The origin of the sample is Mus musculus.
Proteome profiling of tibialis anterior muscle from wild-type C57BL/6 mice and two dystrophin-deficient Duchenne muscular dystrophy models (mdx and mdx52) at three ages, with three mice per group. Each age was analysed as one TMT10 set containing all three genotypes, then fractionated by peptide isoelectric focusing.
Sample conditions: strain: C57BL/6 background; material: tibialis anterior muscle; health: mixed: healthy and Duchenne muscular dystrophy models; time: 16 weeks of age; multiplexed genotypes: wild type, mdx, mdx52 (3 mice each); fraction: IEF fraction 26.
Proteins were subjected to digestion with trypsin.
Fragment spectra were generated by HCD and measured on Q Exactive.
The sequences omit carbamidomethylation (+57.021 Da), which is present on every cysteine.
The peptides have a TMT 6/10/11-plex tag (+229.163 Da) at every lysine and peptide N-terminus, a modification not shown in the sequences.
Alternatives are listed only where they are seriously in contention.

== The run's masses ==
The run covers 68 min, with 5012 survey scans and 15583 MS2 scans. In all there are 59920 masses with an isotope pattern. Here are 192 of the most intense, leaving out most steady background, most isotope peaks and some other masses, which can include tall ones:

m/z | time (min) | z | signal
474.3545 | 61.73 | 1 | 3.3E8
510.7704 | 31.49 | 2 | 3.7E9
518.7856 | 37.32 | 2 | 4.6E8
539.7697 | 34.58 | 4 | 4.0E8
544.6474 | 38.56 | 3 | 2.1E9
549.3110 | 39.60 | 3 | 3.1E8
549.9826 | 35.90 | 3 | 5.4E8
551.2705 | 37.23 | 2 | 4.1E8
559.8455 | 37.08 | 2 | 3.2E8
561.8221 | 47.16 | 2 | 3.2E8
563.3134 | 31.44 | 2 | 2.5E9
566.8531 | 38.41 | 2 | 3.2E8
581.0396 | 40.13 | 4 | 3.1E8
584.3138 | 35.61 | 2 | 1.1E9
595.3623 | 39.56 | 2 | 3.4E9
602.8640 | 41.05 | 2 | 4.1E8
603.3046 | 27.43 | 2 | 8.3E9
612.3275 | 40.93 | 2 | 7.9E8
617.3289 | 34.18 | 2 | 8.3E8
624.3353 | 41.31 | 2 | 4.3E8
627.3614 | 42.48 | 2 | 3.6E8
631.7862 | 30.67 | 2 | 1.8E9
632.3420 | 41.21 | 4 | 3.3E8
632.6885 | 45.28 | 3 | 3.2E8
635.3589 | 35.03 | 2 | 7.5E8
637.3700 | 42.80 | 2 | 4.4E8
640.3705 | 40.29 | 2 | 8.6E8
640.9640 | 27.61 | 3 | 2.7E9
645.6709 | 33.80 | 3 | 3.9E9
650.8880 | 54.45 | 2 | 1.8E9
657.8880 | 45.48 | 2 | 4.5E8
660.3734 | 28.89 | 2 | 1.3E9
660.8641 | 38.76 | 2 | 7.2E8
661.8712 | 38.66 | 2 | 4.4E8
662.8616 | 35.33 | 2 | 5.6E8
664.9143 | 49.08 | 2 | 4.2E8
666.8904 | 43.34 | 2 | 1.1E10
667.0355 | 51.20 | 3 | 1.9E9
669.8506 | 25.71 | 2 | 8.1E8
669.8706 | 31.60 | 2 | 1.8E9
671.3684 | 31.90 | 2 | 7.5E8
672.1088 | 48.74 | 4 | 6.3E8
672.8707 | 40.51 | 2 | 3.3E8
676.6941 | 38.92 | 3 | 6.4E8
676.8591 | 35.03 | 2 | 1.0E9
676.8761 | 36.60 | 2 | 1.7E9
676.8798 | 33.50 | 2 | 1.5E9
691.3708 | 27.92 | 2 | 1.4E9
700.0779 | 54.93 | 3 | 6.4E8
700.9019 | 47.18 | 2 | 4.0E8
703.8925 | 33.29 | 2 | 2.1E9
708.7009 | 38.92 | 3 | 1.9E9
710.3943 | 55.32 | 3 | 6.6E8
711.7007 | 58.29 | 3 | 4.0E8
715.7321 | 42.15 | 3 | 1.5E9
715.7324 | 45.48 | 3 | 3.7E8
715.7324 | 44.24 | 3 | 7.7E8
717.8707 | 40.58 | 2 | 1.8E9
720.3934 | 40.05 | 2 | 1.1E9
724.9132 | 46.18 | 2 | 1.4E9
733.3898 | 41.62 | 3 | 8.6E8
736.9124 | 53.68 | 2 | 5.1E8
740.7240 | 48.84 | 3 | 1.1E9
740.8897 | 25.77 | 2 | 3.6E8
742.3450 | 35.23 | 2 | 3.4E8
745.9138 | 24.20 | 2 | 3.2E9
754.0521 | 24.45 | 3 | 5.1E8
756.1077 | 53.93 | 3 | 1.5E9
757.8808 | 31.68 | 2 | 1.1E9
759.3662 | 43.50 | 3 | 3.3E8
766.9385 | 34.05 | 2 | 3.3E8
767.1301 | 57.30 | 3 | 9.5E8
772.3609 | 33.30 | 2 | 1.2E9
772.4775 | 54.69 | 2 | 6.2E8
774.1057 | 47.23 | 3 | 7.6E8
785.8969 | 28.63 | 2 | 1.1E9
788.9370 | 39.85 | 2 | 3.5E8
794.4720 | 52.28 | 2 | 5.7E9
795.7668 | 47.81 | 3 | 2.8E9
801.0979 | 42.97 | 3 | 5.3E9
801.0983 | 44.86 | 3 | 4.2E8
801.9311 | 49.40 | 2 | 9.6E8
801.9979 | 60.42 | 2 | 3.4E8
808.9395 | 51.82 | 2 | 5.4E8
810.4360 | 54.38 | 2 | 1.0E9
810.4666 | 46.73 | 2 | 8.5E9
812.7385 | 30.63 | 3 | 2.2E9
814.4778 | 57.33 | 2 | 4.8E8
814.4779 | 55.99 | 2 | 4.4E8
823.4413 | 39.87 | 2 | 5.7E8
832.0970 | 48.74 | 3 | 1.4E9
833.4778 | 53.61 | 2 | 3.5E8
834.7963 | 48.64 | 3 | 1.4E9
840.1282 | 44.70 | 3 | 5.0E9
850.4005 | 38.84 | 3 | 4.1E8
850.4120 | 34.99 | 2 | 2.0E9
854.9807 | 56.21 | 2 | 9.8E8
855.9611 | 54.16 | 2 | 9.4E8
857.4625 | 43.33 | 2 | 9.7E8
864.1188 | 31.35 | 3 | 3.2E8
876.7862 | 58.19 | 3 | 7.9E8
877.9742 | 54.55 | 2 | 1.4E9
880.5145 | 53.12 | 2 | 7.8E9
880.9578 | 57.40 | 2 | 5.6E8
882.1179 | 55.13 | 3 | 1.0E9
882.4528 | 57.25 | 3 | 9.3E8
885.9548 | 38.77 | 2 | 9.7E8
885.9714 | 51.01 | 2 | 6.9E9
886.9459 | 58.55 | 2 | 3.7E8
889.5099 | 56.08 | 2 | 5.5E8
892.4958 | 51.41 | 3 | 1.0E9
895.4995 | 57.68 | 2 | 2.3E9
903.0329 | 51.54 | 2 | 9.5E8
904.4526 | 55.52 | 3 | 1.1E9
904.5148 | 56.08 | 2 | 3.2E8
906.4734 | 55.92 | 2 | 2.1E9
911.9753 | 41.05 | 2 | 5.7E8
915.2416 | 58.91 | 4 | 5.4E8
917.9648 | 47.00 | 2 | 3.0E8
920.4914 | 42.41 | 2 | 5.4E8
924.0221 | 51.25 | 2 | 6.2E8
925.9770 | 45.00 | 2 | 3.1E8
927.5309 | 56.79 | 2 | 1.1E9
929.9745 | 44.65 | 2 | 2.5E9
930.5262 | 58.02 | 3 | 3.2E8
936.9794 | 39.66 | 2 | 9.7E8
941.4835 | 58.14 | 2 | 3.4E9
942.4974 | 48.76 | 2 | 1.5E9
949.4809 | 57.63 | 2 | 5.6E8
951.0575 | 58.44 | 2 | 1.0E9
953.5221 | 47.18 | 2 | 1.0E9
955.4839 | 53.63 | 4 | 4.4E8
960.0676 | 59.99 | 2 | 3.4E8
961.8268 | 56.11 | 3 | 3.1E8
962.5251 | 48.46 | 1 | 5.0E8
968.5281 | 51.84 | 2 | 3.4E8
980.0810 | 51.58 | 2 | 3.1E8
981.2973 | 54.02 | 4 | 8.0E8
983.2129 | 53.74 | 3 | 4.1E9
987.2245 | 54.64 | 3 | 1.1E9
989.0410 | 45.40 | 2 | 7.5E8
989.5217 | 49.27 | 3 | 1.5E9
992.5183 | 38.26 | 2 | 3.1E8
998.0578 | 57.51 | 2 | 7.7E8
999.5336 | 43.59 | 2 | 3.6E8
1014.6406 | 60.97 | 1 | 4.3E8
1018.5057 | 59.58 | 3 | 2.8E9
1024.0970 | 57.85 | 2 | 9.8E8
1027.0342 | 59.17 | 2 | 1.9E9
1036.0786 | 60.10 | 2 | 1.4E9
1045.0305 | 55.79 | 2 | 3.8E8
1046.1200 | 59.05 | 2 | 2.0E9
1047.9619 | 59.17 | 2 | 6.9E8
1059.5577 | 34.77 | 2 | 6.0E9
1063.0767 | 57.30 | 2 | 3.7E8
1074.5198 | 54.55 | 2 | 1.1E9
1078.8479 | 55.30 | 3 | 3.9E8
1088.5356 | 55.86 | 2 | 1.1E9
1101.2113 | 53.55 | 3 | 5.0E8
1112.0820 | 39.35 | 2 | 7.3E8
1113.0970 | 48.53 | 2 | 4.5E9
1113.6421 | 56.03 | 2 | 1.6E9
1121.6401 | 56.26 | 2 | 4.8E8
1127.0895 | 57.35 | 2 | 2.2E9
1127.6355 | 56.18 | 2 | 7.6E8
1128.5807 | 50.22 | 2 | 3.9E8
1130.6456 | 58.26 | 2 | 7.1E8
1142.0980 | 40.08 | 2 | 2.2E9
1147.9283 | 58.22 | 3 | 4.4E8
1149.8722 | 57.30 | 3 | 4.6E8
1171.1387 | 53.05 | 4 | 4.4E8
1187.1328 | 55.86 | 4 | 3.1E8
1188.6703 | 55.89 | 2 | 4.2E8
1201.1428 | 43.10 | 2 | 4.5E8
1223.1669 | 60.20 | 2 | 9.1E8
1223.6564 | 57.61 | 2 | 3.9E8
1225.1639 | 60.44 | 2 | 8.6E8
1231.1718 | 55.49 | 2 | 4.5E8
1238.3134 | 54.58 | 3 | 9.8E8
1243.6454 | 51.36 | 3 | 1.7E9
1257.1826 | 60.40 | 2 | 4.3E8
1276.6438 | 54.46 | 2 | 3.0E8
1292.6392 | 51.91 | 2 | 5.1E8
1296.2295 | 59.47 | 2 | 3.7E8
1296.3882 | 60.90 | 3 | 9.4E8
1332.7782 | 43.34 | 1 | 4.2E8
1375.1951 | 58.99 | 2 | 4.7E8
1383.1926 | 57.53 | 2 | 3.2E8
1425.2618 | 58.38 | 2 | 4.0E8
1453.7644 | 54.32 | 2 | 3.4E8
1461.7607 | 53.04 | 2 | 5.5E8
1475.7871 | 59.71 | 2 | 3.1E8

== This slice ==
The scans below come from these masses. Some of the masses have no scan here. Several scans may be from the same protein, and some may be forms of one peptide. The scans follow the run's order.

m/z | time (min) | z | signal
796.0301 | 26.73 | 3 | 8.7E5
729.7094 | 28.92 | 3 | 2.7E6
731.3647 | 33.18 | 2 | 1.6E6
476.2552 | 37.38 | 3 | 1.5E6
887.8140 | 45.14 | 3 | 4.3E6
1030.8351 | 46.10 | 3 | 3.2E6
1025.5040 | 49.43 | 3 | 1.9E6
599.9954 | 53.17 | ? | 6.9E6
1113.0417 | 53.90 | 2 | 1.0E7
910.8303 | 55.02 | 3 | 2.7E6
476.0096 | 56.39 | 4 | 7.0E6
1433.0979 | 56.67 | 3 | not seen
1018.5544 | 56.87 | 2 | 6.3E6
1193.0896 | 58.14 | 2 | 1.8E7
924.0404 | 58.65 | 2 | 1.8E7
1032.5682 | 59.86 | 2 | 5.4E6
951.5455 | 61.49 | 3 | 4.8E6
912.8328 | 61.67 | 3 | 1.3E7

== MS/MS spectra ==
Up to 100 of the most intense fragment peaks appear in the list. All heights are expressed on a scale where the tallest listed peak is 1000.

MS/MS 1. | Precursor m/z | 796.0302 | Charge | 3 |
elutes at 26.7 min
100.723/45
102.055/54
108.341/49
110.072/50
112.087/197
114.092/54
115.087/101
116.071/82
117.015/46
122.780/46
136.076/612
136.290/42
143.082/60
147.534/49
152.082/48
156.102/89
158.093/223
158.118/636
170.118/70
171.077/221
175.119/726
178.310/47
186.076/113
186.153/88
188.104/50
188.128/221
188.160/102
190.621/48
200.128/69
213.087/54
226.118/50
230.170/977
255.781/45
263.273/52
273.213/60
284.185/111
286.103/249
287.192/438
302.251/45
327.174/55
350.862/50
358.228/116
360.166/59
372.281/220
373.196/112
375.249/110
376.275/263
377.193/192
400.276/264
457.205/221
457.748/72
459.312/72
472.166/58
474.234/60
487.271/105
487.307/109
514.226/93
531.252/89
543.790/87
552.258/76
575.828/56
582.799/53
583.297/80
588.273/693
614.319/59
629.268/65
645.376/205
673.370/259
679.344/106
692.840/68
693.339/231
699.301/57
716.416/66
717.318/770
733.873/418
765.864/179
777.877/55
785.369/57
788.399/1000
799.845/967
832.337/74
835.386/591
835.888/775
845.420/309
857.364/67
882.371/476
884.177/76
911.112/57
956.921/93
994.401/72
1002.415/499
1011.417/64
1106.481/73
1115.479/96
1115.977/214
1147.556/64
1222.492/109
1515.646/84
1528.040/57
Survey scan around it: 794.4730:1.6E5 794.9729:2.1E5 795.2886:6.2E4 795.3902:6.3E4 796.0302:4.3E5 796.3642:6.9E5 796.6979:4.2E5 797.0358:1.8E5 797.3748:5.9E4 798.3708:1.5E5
Rank 1: GISGEDGYRGYP(+15.99)GDEGGP(+15.99)GER, 75%; or another sequence or form, 25%
Annotation: 175.119 -> y1, 474.234 -> y4, 531.252 -> y5, 588.273 -> y6, 717.318 -> y7, 832.337 -> y8, 1002.415 -> y10, 1222.492 -> y12, 799.845 -> y15(2+), 857.364 -> y16(2+), 287.192 -> b1, 400.276 -> b2, 487.307 -> b3, 673.370 -> b5, 788.399 -> b6, 845.420 -> b7, 582.799 -> b9(2+), 692.840 -> b11(2+), 777.877 -> b13(2+), 835.386 -> b14(2+), 956.921 -> b17(2+), 1106.481 -> b20(2+), 158.093 -> y1-NH3, 457.205 -> y4-NH3, 514.226 -> y5-NH3, 699.301 -> y7-H2O, 1147.556 -> b9-NH3, 372.281 -> a2, 459.312 -> a3, 645.376 -> a5, 143.082 -> int(P(+15.99)G-CO), 171.077 -> int(P(+15.99)G), 286.103 -> int(P(+15.99)GD), 377.193 -> int(GYR), 472.166 -> int(P(+15.99)GDEG), 102.055 -> imm. E, 112.087 -> imm. R-NH3, 136.076 -> imm. Y, 230.170 -> cleaved tag, 835.888 -> b14(2+) iso1

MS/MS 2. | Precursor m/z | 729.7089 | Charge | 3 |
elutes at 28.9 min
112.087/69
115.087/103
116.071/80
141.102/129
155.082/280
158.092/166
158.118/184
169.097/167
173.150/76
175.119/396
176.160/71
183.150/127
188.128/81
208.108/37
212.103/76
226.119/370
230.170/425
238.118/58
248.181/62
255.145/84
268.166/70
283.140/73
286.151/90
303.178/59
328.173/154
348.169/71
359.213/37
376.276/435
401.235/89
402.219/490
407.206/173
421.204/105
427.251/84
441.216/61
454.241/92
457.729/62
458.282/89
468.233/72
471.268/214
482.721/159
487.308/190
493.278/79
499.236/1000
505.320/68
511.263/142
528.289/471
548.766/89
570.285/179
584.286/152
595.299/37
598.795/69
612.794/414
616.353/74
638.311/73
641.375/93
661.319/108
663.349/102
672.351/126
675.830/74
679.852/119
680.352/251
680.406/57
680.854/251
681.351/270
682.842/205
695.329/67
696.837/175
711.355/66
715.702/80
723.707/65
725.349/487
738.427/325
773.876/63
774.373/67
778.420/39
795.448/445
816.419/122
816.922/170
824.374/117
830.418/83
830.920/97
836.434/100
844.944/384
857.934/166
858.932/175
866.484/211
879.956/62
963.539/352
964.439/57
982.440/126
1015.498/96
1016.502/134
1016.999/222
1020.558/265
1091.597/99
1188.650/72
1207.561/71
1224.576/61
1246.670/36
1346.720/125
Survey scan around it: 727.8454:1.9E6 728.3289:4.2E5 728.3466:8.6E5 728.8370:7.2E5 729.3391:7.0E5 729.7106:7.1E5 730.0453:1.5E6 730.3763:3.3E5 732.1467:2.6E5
Rank 1: N(-17.03)GDRGETGPAGPAGPIGPAGAR, 60%; or another sequence or form, 40%
Annotation: 175.119 -> y1, 303.178 -> y3, 471.268 -> y5, 528.289 -> y6, 641.375 -> y7, 738.427 -> y8, 795.448 -> y9, 866.484 -> y10, 963.539 -> y11, 1020.558 -> y12, 1091.597 -> y13, 1188.650 -> y14, 1346.720 -> y16, 844.944 -> y19(2+), 499.236 -> b3, 328.173 -> b4(2+), 421.204 -> b6(2+), 548.766 -> b9(2+), 584.286 -> b10(2+), 1224.576 -> b11, 612.794 -> b11(2+), 661.319 -> b12(2+), 696.837 -> b13(2+), 725.349 -> b14(2+), 773.876 -> b15(2+), 830.418 -> b16(2+), 858.932 -> b17(2+), 158.092 -> y1-NH3, 286.151 -> y3-NH3, 454.241 -> y5-NH3, 511.263 -> y6-NH3, 778.420 -> y9-NH3, 836.434 -> y19-NH3(2+), 638.311 -> b4-NH3, 695.329 -> b5-NH3, 348.169 -> b5-NH3(2+), 824.374 -> b6-NH3, 982.440 -> b8-NH3, 1207.561 -> b11-NH3, 723.707 -> precursor-H2O(3+), 141.102 -> int(PA-CO), 155.082 -> int(GP), 169.097 -> int(PA), 226.119 -> int(GPA), 268.166 -> int(GPI), 283.140 -> int(GPAG), 493.278 -> int(PAGPIG), 112.087 -> imm. R-NH3, 230.170 -> cleaved tag, 774.373 -> b15(2+) iso1, 830.920 -> b16(2+) iso1

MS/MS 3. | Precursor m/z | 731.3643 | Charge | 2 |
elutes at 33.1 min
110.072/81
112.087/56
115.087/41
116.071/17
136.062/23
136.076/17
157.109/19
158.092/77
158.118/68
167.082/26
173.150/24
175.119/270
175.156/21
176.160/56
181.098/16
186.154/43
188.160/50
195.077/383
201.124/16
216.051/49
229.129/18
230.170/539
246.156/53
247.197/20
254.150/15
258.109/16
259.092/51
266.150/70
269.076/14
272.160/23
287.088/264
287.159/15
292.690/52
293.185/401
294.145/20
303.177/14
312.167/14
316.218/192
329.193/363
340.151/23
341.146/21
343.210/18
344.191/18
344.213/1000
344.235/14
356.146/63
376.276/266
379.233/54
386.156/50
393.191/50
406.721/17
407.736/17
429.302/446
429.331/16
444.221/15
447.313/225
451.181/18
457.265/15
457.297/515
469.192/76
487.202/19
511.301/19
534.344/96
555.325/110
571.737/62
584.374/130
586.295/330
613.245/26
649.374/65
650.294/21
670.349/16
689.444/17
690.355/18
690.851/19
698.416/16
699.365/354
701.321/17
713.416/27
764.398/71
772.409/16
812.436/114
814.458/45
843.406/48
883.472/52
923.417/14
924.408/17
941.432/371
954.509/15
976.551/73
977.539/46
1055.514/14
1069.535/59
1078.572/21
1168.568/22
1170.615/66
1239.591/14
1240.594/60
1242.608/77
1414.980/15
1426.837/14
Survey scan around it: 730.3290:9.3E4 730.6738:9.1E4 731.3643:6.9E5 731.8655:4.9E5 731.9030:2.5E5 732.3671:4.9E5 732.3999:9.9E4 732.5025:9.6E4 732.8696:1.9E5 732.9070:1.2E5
Rank 1: NIPE(+14.02)DAADM(+15.99)AR, 70%; or NIPED(+14.02)AADM(+15.99)AR, 20%
The site of the modification is ambiguous.
Annotation for the first candidate: 175.119 -> y1, 246.156 -> y2, 393.191 -> y3, 650.294 -> y6, 344.213 -> b1, 457.297 -> b2, 812.436 -> b5, 883.472 -> b6, 954.509 -> b7, 1069.535 -> b8, 157.109 -> y1-H2O, 158.092 -> y1-NH3, 229.129 -> y2-NH3, 329.193 -> y3-CH4SO, 444.221 -> y4-CH4SO, 586.295 -> y6-CH4SO, 701.321 -> y7-CH4SO, 941.432 -> y9-CH4SO, 316.218 -> a1, 429.302 -> a2, 699.365 -> precursor-CH4SO(2+), 258.109 -> int(DAA), 356.146 -> int(PE(+14.02)D), 613.245 -> int(PE(+14.02)DAAD), 112.087 -> imm. R-NH3, 230.170 -> cleaved tag

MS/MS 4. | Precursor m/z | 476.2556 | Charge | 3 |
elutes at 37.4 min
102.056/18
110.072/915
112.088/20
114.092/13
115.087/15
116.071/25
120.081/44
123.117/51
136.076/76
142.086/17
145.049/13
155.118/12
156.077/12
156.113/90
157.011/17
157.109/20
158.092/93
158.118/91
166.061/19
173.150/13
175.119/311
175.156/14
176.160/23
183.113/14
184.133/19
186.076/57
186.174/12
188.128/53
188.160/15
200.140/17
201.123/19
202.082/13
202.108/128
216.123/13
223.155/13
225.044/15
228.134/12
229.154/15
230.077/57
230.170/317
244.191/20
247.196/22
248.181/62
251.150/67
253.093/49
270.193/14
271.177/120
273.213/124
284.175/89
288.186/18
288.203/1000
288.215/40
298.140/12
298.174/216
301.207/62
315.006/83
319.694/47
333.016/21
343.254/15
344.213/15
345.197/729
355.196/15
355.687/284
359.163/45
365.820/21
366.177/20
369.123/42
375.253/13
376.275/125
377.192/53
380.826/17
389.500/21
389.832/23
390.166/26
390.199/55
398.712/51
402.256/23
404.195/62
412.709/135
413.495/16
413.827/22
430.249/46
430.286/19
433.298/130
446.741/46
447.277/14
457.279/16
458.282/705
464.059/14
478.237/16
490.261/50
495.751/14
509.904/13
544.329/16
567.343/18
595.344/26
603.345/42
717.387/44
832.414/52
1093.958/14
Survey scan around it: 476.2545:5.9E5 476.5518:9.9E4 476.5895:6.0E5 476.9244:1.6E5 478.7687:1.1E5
Rank 1: N(+0.98)LHDNLSDLR, 99%
Annotation: 175.119 -> y1, 288.203 -> y2, 490.261 -> y4, 603.345 -> y5, 717.387 -> y6, 832.414 -> y7, 345.197 -> b1, 458.282 -> b2, 595.344 -> b3, 298.174 -> b3(2+), 355.687 -> b4(2+), 412.709 -> b5(2+), 157.109 -> y1-H2O, 158.092 -> y1-NH3, 270.193 -> y2-H2O, 271.177 -> y2-NH3, 404.195 -> b5-NH3(2+), 430.286 -> a2, 567.343 -> a3, 183.113 -> int(LS-H2O), 200.140 -> int(NL-CO), 201.123 -> int(LS), 202.082 -> int(DN-CO), 223.155 -> int(LH-CO), 228.134 -> int(NL), 230.077 -> int(DN), 251.150 -> int(LH), 253.093 -> int(HD), 366.177 -> int(LHD), 110.072 -> imm. H, 112.088 -> imm. R-NH3, 230.170 -> cleaved tag

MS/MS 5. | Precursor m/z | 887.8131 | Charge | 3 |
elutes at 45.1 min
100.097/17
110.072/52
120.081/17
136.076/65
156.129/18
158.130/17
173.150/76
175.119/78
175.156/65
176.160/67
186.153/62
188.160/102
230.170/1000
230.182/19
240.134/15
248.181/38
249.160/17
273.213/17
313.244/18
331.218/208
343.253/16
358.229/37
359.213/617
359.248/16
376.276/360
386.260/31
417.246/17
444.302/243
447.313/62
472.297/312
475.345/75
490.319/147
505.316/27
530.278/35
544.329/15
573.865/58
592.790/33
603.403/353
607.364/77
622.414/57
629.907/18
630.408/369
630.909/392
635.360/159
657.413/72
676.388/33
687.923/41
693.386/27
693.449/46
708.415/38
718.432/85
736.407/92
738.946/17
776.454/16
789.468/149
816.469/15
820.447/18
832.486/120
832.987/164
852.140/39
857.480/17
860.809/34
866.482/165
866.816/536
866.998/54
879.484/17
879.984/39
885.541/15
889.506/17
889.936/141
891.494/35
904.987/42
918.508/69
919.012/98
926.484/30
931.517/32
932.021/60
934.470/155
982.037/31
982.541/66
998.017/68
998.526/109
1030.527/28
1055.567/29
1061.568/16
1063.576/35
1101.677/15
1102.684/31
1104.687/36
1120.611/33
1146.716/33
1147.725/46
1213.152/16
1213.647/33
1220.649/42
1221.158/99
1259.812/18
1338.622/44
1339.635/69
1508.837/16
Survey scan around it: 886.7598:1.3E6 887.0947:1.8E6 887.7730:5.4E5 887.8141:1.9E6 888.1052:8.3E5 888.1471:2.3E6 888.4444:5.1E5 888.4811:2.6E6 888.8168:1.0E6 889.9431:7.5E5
Rank 1: EIYTM(+15.99)DSTTDIKADINK, 99%
Annotation: 376.276 -> y1, 490.319 -> y2, 603.403 -> y3, 718.432 -> y4, 789.468 -> y5, 1146.716 -> y6, 573.865 -> y6(2+), 1259.812 -> y7, 630.408 -> y7(2+), 687.923 -> y8(2+), 832.486 -> y11(2+), 359.213 -> b1, 472.297 -> b2, 635.360 -> b3, 736.407 -> b4, 359.248 -> y1-NH3, 934.470 -> b6-CH4SO, 1338.622 -> b10-CH4SO, 331.218 -> a1, 444.302 -> a2, 607.364 -> a3, 708.415 -> a4, 866.482 -> precursor-CH4SO(3+), 544.329 -> int(KAD), 657.413 -> int(DIKA), 136.076 -> imm. Y, 230.170 -> cleaved tag, 630.909 -> y7(2+) iso1, 832.987 -> y11(2+) iso1, 1147.725 -> y6 iso1, 1339.635 -> b10-CH4SO iso1

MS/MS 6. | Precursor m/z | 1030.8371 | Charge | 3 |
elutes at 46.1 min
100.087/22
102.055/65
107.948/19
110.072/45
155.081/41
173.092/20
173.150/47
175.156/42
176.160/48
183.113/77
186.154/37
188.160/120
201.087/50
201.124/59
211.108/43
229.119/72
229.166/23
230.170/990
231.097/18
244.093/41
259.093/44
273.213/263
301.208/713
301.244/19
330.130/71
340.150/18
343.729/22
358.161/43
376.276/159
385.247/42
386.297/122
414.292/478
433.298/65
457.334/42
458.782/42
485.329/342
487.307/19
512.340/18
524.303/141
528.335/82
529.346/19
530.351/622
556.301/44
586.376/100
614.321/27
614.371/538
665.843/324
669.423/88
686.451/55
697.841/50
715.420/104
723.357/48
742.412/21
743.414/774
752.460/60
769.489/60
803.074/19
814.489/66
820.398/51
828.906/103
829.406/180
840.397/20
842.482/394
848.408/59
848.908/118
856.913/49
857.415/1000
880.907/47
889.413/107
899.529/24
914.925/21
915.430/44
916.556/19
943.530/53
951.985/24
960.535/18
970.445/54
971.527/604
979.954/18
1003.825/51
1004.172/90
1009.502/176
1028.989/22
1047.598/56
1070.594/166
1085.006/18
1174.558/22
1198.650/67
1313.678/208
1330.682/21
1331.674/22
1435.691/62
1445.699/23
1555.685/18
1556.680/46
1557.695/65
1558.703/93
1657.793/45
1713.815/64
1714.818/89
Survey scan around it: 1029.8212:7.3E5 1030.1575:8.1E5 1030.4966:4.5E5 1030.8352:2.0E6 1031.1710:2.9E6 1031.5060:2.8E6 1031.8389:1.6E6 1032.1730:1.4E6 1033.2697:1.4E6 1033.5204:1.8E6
Rank 1: ALAEEVEVQDGPNDD(-18.01)GEM(+15.99)FMRPGK, 55%; or ALAEEVEVQDGPNDD(-18.01)GEMFM(+15.99)RPGK, 20%; or ALAEEVEVQDGPNDDGE(-18.01)M(+15.99)FMRPGK, 10%; or another sequence or form, 15%
The site of the modification is ambiguous.
Annotation for the first candidate: 376.276 -> y1, 433.298 -> y2, 530.351 -> y3, 686.451 -> y4, 343.729 -> y4(2+), 556.301 -> y7(2+), 697.841 -> y10(2+), 889.413 -> y14(2+), 301.208 -> b1, 414.292 -> b2, 485.329 -> b3, 614.371 -> b4, 743.414 -> b5, 842.482 -> b6, 971.527 -> b7, 1070.594 -> b8, 1198.650 -> b9, 1313.678 -> b10, 512.340 -> y3-H2O, 669.423 -> y4-NH3, 1047.598 -> y7-CH4SO, 524.303 -> y7-CH4SO(2+), 1330.682 -> y10-CH4SO, 665.843 -> y10-CH4SO(2+), 1445.699 -> y11-CH4SO, 1713.815 -> y14-CH4SO, 857.415 -> y14-CH4SO(2+), 880.907 -> y14-NH3(2+), 273.213 -> a1, 386.297 -> a2, 457.334 -> a3, 586.376 -> a4, 715.420 -> a5, 814.489 -> a6, 943.530 -> a7, 1009.502 -> precursor-CH4SO(3+), 155.081 -> int(GP), 173.092 -> int(AE-CO), 201.087 -> int(AE), 201.124 -> int(EV-CO), 211.108 -> int(EV-H2O), 229.119 -> int(EV), 231.097 -> int(EE-CO), 244.093 -> int(QD), 259.093 -> int(EE), 330.130 -> int(AEE), 340.150 -> int(EEV-H2O), 358.161 -> int(EEV), 102.055 -> imm. E, 230.170 -> cleaved tag, 1331.674 -> y10-CH4SO iso1, 1714.818 -> y14-CH4SO iso1

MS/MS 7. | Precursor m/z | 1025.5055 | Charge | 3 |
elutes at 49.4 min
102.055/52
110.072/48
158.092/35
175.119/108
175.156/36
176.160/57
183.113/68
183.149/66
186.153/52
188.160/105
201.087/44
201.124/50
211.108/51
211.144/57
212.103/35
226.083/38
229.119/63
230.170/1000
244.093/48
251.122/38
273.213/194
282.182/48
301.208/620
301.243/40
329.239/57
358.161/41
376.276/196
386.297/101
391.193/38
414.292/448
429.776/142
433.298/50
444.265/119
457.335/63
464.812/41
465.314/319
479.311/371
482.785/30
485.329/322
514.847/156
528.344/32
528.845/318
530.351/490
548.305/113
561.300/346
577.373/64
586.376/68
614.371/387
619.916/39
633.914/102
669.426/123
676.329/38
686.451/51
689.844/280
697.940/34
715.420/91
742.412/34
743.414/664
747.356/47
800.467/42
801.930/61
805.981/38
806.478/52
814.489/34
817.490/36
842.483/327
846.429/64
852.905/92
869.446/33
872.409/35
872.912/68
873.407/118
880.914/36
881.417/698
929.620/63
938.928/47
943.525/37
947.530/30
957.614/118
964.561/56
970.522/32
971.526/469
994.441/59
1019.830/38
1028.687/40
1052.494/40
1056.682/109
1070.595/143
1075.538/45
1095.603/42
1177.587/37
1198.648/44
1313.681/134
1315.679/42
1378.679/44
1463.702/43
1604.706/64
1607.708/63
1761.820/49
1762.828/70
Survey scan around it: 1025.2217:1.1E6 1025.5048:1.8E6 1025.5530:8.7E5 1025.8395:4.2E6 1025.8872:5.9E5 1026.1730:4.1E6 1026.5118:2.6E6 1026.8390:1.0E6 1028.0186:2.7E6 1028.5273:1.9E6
Rank 1: ALAEEVEVQDGPNDD(-18.01)GEMFMRPGK, 75%; or ALAEEVEVQDGPNDDGE(-18.01)MFMRPGK, 10%; or another sequence or form, 15%
The site of the modification is ambiguous.
Annotation for the first candidate: 376.276 -> y1, 433.298 -> y2, 530.351 -> y3, 686.451 -> y4, 817.490 -> y5, 964.561 -> y6, 482.785 -> y6(2+), 1095.603 -> y7, 548.305 -> y7(2+), 1378.679 -> y10, 689.844 -> y10(2+), 747.356 -> y11(2+), 852.905 -> y13(2+), 1761.820 -> y14, 881.417 -> y14(2+), 938.928 -> y15(2+), 1052.494 -> y17(2+), 301.208 -> b1, 414.292 -> b2, 485.329 -> b3, 614.371 -> b4, 743.414 -> b5, 842.483 -> b6, 971.526 -> b7, 1070.595 -> b8, 1198.648 -> b9, 1313.681 -> b10, 669.426 -> y4-NH3, 800.467 -> y5-NH3, 947.530 -> y6-NH3, 872.409 -> y14-H2O(2+), 872.912 -> y14-NH3(2+), 994.441 -> y16-NH3(2+), 273.213 -> a1, 386.297 -> a2, 457.335 -> a3, 586.376 -> a4, 715.420 -> a5, 814.489 -> a6, 943.525 -> a7, 1019.830 -> precursor-NH3(3+), 201.087 -> int(AE), 201.124 -> int(EV-CO), 211.108 -> int(EV-H2O), 212.103 -> int(PN), 229.119 -> int(EV), 244.093 -> int(QD), 358.161 -> int(EEV), 102.055 -> imm. E, 230.170 -> cleaved tag, 873.407 -> y14-NH3(2+) iso1, 1762.828 -> y14 iso1

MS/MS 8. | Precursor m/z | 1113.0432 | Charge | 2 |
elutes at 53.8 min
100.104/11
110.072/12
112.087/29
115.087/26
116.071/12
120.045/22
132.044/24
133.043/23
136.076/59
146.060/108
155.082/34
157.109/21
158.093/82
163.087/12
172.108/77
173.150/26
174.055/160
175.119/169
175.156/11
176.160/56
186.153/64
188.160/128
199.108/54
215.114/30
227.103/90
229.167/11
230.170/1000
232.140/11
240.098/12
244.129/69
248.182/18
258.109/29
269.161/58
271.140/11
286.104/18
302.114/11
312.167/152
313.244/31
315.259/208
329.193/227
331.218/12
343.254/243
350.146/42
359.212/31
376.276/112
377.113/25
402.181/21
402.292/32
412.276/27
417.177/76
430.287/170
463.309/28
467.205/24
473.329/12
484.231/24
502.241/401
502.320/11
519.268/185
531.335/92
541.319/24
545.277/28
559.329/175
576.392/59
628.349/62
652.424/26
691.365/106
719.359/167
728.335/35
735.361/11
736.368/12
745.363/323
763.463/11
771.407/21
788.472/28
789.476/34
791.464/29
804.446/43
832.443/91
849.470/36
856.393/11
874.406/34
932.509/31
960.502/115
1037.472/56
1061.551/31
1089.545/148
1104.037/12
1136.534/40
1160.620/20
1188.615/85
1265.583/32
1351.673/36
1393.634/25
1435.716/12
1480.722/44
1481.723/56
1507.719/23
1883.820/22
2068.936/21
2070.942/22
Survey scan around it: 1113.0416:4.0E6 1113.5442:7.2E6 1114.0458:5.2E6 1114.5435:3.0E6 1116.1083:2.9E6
Rank 1: LSECLQEVYEPEW(+3.99)PGR, 90%
Annotation: 175.119 -> y1, 232.140 -> y2, 329.193 -> y3, 519.268 -> y4, 745.363 -> y6, 874.406 -> y7, 1037.472 -> y8, 1136.534 -> y9, 1265.583 -> y10, 1393.634 -> y11, 343.254 -> b1, 430.287 -> b2, 559.329 -> b3, 719.359 -> b4, 832.443 -> b5, 960.502 -> b6, 1089.545 -> b7, 1188.615 -> b8, 1351.673 -> b9, 1480.722 -> b10, 157.109 -> y1-H2O, 158.093 -> y1-NH3, 215.114 -> y2-NH3, 312.167 -> y3-NH3, 502.241 -> y4-NH3, 728.335 -> y6-NH3, 856.393 -> y7-H2O, 412.276 -> b2-H2O, 541.319 -> b3-H2O, 315.259 -> a1, 402.292 -> a2, 531.335 -> a3, 691.365 -> a4, 804.446 -> a5, 932.509 -> a6, 1061.551 -> a7, 1160.620 -> a8, 1104.037 -> precursor-H2O(2+), 155.082 -> int(PG), 199.108 -> int(EP-CO), 227.103 -> int(EP), 240.098 -> int(QE-H2O), 258.109 -> int(QE), 377.113 -> int(SEC), 402.181 -> int(CLQ), 417.177 -> int(PEW(+3.99)), 112.087 -> imm. R-NH3, 133.043 -> imm. C(cam), 136.076 -> imm. Y, 230.170 -> cleaved tag, 1481.723 -> b10 iso1

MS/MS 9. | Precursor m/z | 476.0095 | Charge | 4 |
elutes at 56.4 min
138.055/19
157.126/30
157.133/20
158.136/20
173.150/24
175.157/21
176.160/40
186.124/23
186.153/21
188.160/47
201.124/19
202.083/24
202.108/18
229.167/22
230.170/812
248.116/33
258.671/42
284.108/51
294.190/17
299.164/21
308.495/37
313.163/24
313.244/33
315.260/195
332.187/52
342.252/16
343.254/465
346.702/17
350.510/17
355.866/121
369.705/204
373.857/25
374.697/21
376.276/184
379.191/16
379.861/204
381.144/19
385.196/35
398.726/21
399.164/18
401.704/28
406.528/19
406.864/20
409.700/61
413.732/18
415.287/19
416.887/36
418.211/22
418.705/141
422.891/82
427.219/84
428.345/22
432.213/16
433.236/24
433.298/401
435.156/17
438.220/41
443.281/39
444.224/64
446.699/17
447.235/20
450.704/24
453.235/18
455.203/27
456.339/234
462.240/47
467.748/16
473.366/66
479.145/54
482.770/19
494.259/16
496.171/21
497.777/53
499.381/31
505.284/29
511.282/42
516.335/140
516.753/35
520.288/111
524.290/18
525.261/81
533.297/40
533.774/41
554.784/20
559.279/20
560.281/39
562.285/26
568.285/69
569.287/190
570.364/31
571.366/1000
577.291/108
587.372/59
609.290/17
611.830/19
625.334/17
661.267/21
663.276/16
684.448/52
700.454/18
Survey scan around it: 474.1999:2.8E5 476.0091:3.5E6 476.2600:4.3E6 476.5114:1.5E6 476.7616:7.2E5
Rank 1: ILDISNVDLAM(+15.99)GK + a calcium ion in place of two protons (+37.947 Da) (site open), 90%
Annotation: 376.276 -> y1, 433.298 -> y2, 609.290 -> y9(2+), 343.254 -> b1, 456.339 -> b2, 571.366 -> b3, 684.448 -> b4, 415.287 -> y2-H2O, 516.335 -> y3-CH4SO, 587.372 -> y4-CH4SO, 700.454 -> y5-CH4SO, 450.704 -> y6-NH3(2+), 577.291 -> y9-CH4SO(2+), 315.260 -> a1, 428.345 -> a2, 230.170 -> cleaved tag

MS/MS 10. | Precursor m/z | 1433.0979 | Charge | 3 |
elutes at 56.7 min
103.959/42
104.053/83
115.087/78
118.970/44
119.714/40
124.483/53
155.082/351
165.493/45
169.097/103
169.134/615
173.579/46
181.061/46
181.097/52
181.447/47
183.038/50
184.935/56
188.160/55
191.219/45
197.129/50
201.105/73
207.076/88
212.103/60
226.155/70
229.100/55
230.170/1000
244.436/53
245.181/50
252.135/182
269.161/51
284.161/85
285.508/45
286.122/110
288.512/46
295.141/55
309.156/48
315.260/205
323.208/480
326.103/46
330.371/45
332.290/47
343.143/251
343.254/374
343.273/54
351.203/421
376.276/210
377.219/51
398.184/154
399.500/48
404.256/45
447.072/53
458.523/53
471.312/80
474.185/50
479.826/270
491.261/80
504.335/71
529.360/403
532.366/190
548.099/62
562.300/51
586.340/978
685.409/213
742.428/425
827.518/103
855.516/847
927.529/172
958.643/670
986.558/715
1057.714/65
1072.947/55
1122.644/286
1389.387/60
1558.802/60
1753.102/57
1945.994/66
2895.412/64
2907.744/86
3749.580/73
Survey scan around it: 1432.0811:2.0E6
Rank 1: IQDVGLMPMGGMVPGPVSAAAPASEAAEEEDVPKQK picked at isotope +3, 90%
Annotation: 376.276 -> y1, 504.335 -> y2, 958.643 -> y4, 479.826 -> y4(2+), 1057.714 -> y5, 529.360 -> y5(2+), 343.254 -> b1, 471.312 -> b2, 586.340 -> b3, 685.409 -> b4, 742.428 -> b5, 855.516 -> b6, 986.558 -> b7, 1558.802 -> b13, 315.260 -> a1, 827.518 -> a6, 155.082 -> int(PG), 169.097 -> int(AP), 169.134 -> int(VP-CO), 197.129 -> int(VP), 201.105 -> int(MP-CO), 229.100 -> int(MP), 252.135 -> int(PGP), 284.161 -> int(PVS), 286.122 -> int(PMG), 343.143 -> int(PMGG), 351.203 -> int(VPGP), 474.185 -> int(PMGGM), 104.053 -> imm. M, 230.170 -> cleaved tag

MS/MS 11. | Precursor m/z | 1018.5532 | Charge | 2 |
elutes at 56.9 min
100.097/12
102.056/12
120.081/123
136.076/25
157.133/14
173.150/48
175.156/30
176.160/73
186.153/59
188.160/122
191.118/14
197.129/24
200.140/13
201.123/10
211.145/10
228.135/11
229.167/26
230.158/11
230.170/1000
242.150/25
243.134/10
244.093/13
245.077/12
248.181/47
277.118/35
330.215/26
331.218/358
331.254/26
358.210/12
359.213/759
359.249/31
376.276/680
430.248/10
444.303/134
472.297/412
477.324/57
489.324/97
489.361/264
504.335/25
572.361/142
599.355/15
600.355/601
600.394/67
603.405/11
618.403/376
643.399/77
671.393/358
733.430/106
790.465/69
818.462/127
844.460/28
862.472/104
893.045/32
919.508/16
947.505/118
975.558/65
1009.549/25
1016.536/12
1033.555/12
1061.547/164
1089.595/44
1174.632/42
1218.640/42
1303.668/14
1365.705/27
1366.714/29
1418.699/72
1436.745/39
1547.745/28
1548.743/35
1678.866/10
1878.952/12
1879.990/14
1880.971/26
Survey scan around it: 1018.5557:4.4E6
Rank 1: ELQAFENIEDEIK, 99%
Annotation: 376.276 -> y1, 489.361 -> y2, 618.403 -> y3, 733.430 -> y4, 862.472 -> y5, 975.558 -> y6, 1089.595 -> y7, 1218.640 -> y8, 1365.705 -> y9, 1436.745 -> y10, 359.213 -> b1, 472.297 -> b2, 600.355 -> b3, 671.393 -> b4, 818.462 -> b5, 947.505 -> b6, 1061.547 -> b7, 1174.632 -> b8, 1303.668 -> b9, 1418.699 -> b10, 1547.745 -> b11, 359.249 -> y1-NH3, 600.394 -> y3-H2O, 844.460 -> y5-H2O, 331.218 -> a1, 444.303 -> a2, 572.361 -> a3, 643.399 -> a4, 790.465 -> a5, 919.508 -> a6, 1033.555 -> a7, 1009.549 -> precursor-H2O(2+), 200.140 -> int(NI-CO), 228.135 -> int(NI), 242.150 -> int(LQ), 243.134 -> int(IE), 244.093 -> int(EN), 245.077 -> int(ED), 277.118 -> int(FE), 102.056 -> imm. E, 120.081 -> imm. F, 230.170 -> cleaved tag, 1366.714 -> y9 iso1, 1548.743 -> b11 iso1

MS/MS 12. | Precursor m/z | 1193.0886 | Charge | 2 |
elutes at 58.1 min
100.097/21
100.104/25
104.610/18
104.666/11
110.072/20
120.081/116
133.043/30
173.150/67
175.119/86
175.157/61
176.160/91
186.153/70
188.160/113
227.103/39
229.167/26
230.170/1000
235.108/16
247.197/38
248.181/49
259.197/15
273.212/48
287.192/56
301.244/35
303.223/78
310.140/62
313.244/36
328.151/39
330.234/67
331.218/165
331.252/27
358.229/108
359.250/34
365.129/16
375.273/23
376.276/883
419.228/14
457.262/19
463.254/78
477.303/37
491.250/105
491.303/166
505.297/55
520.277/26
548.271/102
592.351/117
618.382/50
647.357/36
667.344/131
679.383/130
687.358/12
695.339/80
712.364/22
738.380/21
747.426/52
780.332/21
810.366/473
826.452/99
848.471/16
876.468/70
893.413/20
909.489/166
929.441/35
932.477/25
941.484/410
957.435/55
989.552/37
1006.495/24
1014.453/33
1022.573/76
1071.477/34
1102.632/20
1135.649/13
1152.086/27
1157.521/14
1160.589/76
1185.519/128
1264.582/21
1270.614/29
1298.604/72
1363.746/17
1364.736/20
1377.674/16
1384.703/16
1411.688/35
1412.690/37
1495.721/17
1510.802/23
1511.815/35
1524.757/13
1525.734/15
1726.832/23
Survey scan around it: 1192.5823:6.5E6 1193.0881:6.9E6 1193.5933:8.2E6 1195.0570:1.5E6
Rank 1: TCGFDFGGNIIM(+15.99)FSTDK picked at isotope +1, 99%
Annotation: 376.276 -> y1, 491.303 -> y2, 592.351 -> y3, 679.383 -> y4, 826.452 -> y5, 331.218 -> b1, 491.250 -> b2, 548.271 -> b3, 695.339 -> b4, 810.366 -> b5, 957.435 -> b6, 1014.453 -> b7, 1071.477 -> b8, 1185.519 -> b9, 1298.604 -> b10, 1411.688 -> b11, 359.250 -> y1-NH3, 909.489 -> y6-CH4SO, 1022.573 -> y7-CH4SO, 1363.746 -> y11-CH4SO, 303.223 -> a1, 463.254 -> a2, 520.277 -> a3, 667.344 -> a4, 929.441 -> a6, 1157.521 -> a9, 1270.614 -> a10, 1160.589 -> precursor-CH4SO(2+), 235.108 -> int(FS), 365.129 -> int(CGF), 120.081 -> imm. F, 133.043 -> imm. C(cam), 230.170 -> cleaved tag, 1412.690 -> b11 iso1

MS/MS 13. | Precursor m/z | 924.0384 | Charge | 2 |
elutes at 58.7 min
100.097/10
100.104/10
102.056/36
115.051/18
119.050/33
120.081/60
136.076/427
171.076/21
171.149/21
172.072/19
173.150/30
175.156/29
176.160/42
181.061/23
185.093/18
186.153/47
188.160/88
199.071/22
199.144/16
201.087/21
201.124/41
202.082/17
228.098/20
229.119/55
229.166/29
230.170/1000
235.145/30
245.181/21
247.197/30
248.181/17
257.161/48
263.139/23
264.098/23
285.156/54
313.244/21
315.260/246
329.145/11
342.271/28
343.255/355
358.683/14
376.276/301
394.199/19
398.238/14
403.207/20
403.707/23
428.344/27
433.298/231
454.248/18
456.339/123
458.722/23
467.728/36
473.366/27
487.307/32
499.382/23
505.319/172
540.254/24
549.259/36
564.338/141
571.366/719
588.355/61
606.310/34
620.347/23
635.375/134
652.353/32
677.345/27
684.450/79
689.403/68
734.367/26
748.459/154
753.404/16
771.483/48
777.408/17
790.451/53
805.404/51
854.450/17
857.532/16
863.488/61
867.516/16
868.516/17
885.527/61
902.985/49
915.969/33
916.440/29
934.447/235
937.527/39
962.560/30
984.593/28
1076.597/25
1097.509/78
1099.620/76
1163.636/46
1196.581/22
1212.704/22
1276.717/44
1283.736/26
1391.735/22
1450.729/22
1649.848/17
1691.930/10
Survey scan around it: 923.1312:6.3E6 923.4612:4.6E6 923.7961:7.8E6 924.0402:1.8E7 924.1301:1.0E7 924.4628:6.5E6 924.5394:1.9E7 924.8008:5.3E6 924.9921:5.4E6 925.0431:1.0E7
Against scan 9, this peptide measures about 53.95 Da lighter. The peaks in common include that scan's b1, b2, b3, b4, y1 and y2.
Rank 1: ILDISNVDLAMGK, 99%
Annotation: 376.276 -> y1, 433.298 -> y2, 564.338 -> y3, 635.375 -> y4, 748.459 -> y5, 863.488 -> y6, 962.560 -> y7, 1076.597 -> y8, 1163.636 -> y9, 1276.717 -> y10, 1391.735 -> y11, 343.255 -> b1, 456.339 -> b2, 571.366 -> b3, 684.450 -> b4, 771.483 -> b5, 885.527 -> b6, 984.593 -> b7, 1099.620 -> b8, 1212.704 -> b9, 1283.736 -> b10, 867.516 -> b6-H2O, 315.260 -> a1, 428.344 -> a2, 857.532 -> a6, 201.124 -> int(IS), 202.082 -> int(SN), 229.119 -> int(LD), 329.145 -> int(NVD), 230.170 -> cleaved tag, 868.516 -> b6-H2O iso1

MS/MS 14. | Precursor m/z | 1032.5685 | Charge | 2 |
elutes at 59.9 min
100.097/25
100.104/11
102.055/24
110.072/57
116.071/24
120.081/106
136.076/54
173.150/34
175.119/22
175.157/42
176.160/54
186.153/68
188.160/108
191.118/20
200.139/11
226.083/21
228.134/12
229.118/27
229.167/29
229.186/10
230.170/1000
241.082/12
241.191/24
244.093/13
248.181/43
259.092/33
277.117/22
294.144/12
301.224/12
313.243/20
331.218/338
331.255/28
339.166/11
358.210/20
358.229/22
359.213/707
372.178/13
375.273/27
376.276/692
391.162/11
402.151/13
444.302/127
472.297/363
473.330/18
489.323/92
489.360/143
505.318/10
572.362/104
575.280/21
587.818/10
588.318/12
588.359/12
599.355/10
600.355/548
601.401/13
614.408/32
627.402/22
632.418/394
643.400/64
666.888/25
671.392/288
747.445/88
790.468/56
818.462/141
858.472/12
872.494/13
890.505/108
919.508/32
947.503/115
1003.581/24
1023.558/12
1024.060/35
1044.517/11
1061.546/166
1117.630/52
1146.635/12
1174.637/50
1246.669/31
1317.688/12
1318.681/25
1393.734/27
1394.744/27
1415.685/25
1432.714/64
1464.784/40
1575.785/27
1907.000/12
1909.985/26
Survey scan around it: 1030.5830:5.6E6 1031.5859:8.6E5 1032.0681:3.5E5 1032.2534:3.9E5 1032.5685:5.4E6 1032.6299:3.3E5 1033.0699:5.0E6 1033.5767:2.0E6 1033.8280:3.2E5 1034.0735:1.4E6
Relative to scan 11, the neutral mass is about 28.03 Da heavier. Shared peaks include scan 11's b3, b4, b5, b6, b7, b8, y1 and y2. Shifted by that mass: scan 11's b11 to 1575.785, y5 to 890.505, y6 to 1003.581, y7 to 1117.630, y8 to 1246.669.
Rank 1: ELQAFENIE(+14.02)DE(+14.02)IK, 90%
Annotation: 376.276 -> y1, 489.360 -> y2, 632.418 -> y3, 747.445 -> y4, 890.505 -> y5, 1003.581 -> y6, 1117.630 -> y7, 1246.669 -> y8, 1393.734 -> y9, 1464.784 -> y10, 359.213 -> b1, 472.297 -> b2, 600.355 -> b3, 671.392 -> b4, 818.462 -> b5, 947.503 -> b6, 1061.546 -> b7, 1174.637 -> b8, 1317.688 -> b9, 1432.714 -> b10, 1575.785 -> b11, 614.408 -> y3-H2O, 872.494 -> y5-H2O, 1044.517 -> b7-NH3, 1415.685 -> b10-NH3, 331.218 -> a1, 444.302 -> a2, 572.362 -> a3, 643.400 -> a4, 790.468 -> a5, 919.508 -> a6, 1146.635 -> a8, 1023.558 -> precursor-H2O(2+), 1024.060 -> precursor-NH3(2+), 200.139 -> int(NI-CO), 226.083 -> int(EN-H2O), 228.134 -> int(NI), 241.082 -> int(E(+14.02)D-H2O), 244.093 -> int(EN), 259.092 -> int(E(+14.02)D), 277.117 -> int(FE), 372.178 -> int(IE(+14.02)D), 391.162 -> int(FEN), 402.151 -> int(E(+14.02)DE(+14.02)), 102.055 -> imm. E, 120.081 -> imm. F, 230.170 -> cleaved tag, 1394.744 -> y9 iso1

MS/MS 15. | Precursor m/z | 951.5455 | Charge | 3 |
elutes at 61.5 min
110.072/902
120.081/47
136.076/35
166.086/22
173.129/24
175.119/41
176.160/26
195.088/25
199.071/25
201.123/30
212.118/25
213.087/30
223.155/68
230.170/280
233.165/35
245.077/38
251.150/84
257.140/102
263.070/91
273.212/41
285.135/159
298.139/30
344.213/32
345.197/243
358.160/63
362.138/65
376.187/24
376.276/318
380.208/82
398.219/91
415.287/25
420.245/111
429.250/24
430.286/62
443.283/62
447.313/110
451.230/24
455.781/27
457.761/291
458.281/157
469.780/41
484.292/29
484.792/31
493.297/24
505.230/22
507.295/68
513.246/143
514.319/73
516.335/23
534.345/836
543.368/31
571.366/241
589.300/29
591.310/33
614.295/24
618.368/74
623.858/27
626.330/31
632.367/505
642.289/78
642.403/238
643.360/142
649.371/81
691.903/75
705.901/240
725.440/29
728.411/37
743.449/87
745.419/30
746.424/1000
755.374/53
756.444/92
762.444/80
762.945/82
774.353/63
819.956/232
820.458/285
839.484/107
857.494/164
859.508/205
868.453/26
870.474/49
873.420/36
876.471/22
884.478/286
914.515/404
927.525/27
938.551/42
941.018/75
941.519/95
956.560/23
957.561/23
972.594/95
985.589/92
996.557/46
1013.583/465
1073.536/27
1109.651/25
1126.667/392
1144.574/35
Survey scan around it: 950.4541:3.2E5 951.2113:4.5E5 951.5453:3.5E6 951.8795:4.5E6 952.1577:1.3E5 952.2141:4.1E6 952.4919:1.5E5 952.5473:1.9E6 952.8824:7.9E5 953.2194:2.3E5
Rank 1: DILATNGVIHFIDELLIPDSAK, 99%
Annotation: 376.276 -> y1, 447.313 -> y2, 534.345 -> y3, 649.371 -> y4, 746.424 -> y5, 859.508 -> y6, 972.594 -> y7, 345.197 -> b1, 458.281 -> b2, 571.366 -> b3, 642.403 -> b4, 743.449 -> b5, 857.494 -> b6, 914.515 -> b7, 1013.583 -> b8, 1126.667 -> b9, 632.367 -> b10(2+), 705.901 -> b11(2+), 762.444 -> b12(2+), 819.956 -> b13(2+), 884.478 -> b14(2+), 941.018 -> b15(2+), 516.335 -> y3-H2O, 728.411 -> y5-H2O, 725.440 -> b5-H2O, 839.484 -> b6-H2O, 996.557 -> b8-NH3, 1109.651 -> b9-NH3, 623.858 -> b10-NH3(2+), 430.286 -> a2, 543.368 -> a3, 985.589 -> a8, 213.087 -> int(PD), 223.155 -> int(IH-CO), 245.077 -> int(DE), 251.150 -> int(IH), 257.140 -> int(HF-CO), 285.135 -> int(HF), 358.160 -> int(IDE), 376.187 -> int(FID), 398.219 -> int(IHF), 505.230 -> int(FIDE), 513.246 -> int(HFID), 110.072 -> imm. H, 120.081 -> imm. F, 230.170 -> cleaved tag, 762.945 -> b12(2+) iso1, 820.458 -> b13(2+) iso1, 941.519 -> b15(2+) iso1

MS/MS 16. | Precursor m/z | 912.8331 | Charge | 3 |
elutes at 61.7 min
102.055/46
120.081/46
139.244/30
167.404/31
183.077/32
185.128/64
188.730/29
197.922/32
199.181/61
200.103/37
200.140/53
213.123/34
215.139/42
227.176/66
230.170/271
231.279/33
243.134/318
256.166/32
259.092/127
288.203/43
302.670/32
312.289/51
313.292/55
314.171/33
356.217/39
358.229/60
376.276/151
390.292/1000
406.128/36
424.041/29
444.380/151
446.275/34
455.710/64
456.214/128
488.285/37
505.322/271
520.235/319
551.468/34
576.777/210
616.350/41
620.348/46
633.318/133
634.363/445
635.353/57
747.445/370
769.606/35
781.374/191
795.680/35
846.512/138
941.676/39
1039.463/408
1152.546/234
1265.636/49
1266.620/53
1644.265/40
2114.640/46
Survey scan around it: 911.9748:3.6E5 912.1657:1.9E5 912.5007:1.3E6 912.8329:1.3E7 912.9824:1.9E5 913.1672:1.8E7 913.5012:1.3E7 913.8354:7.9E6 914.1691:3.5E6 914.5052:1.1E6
Rank 1: no confident match

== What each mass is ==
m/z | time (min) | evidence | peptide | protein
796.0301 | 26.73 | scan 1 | GISGEDGYRGYP(+15.99)GDEGGP(+15.99)GER (uncertain) | Col6a3, if the peptide is right
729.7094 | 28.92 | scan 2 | N(-17.03)GDRGETGPAGPAGPIGPAGAR (uncertain) | Col1a1, if the peptide is right
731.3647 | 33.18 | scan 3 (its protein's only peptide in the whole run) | NIPE(+14.02)DAADM(+15.99)AR (site uncertain) | Atic (rests on one peptide)
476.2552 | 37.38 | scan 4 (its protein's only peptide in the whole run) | N(+0.98)LHDNLSDLR | Oplah (rests on one peptide)
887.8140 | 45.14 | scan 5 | EIYTM(+15.99)DSTTDIKADINK | Lamp1
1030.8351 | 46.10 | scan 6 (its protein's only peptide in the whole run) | ALAEEVEVQDGPNDD(-18.01)GEM(+15.99)FMRPGK (site uncertain) | Cyc1 (rests on one peptide)
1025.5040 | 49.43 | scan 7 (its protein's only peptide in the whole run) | ALAEEVEVQDGPNDD(-18.01)GEMFMRPGK (site uncertain) | Cyc1 (rests on one peptide)
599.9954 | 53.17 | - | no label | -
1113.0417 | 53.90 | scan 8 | LSECLQEVYEPEW(+3.99)PGR | Bin1
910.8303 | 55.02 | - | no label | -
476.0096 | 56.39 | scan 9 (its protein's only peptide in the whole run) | ILDISNVDLAM(+15.99)GK + a calcium ion in place of two protons (+37.947 Da) (site open) | Timm44 (rests on one peptide)
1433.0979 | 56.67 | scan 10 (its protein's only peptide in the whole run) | IQDVGLMPMGGMVPGPVSAAAPASEAAEEEDVPKQK picked at isotope +3 | Mrpl12 (rests on one peptide)
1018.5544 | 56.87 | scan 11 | ELQAFENIEDEIK | Casq1
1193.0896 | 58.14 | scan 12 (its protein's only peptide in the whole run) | TCGFDFGGNIIM(+15.99)FSTDK picked at isotope +1 | Eif3i (rests on one peptide)
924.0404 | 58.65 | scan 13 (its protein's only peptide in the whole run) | ILDISNVDLAMGK | Timm44 (rests on one peptide)
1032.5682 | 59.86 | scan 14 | ELQAFENIE(+14.02)DE(+14.02)IK | Casq1
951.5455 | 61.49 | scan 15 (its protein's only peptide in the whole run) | DILATNGVIHFIDELLIPDSAK | Tgfbi (rests on one peptide)
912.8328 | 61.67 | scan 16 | no label | -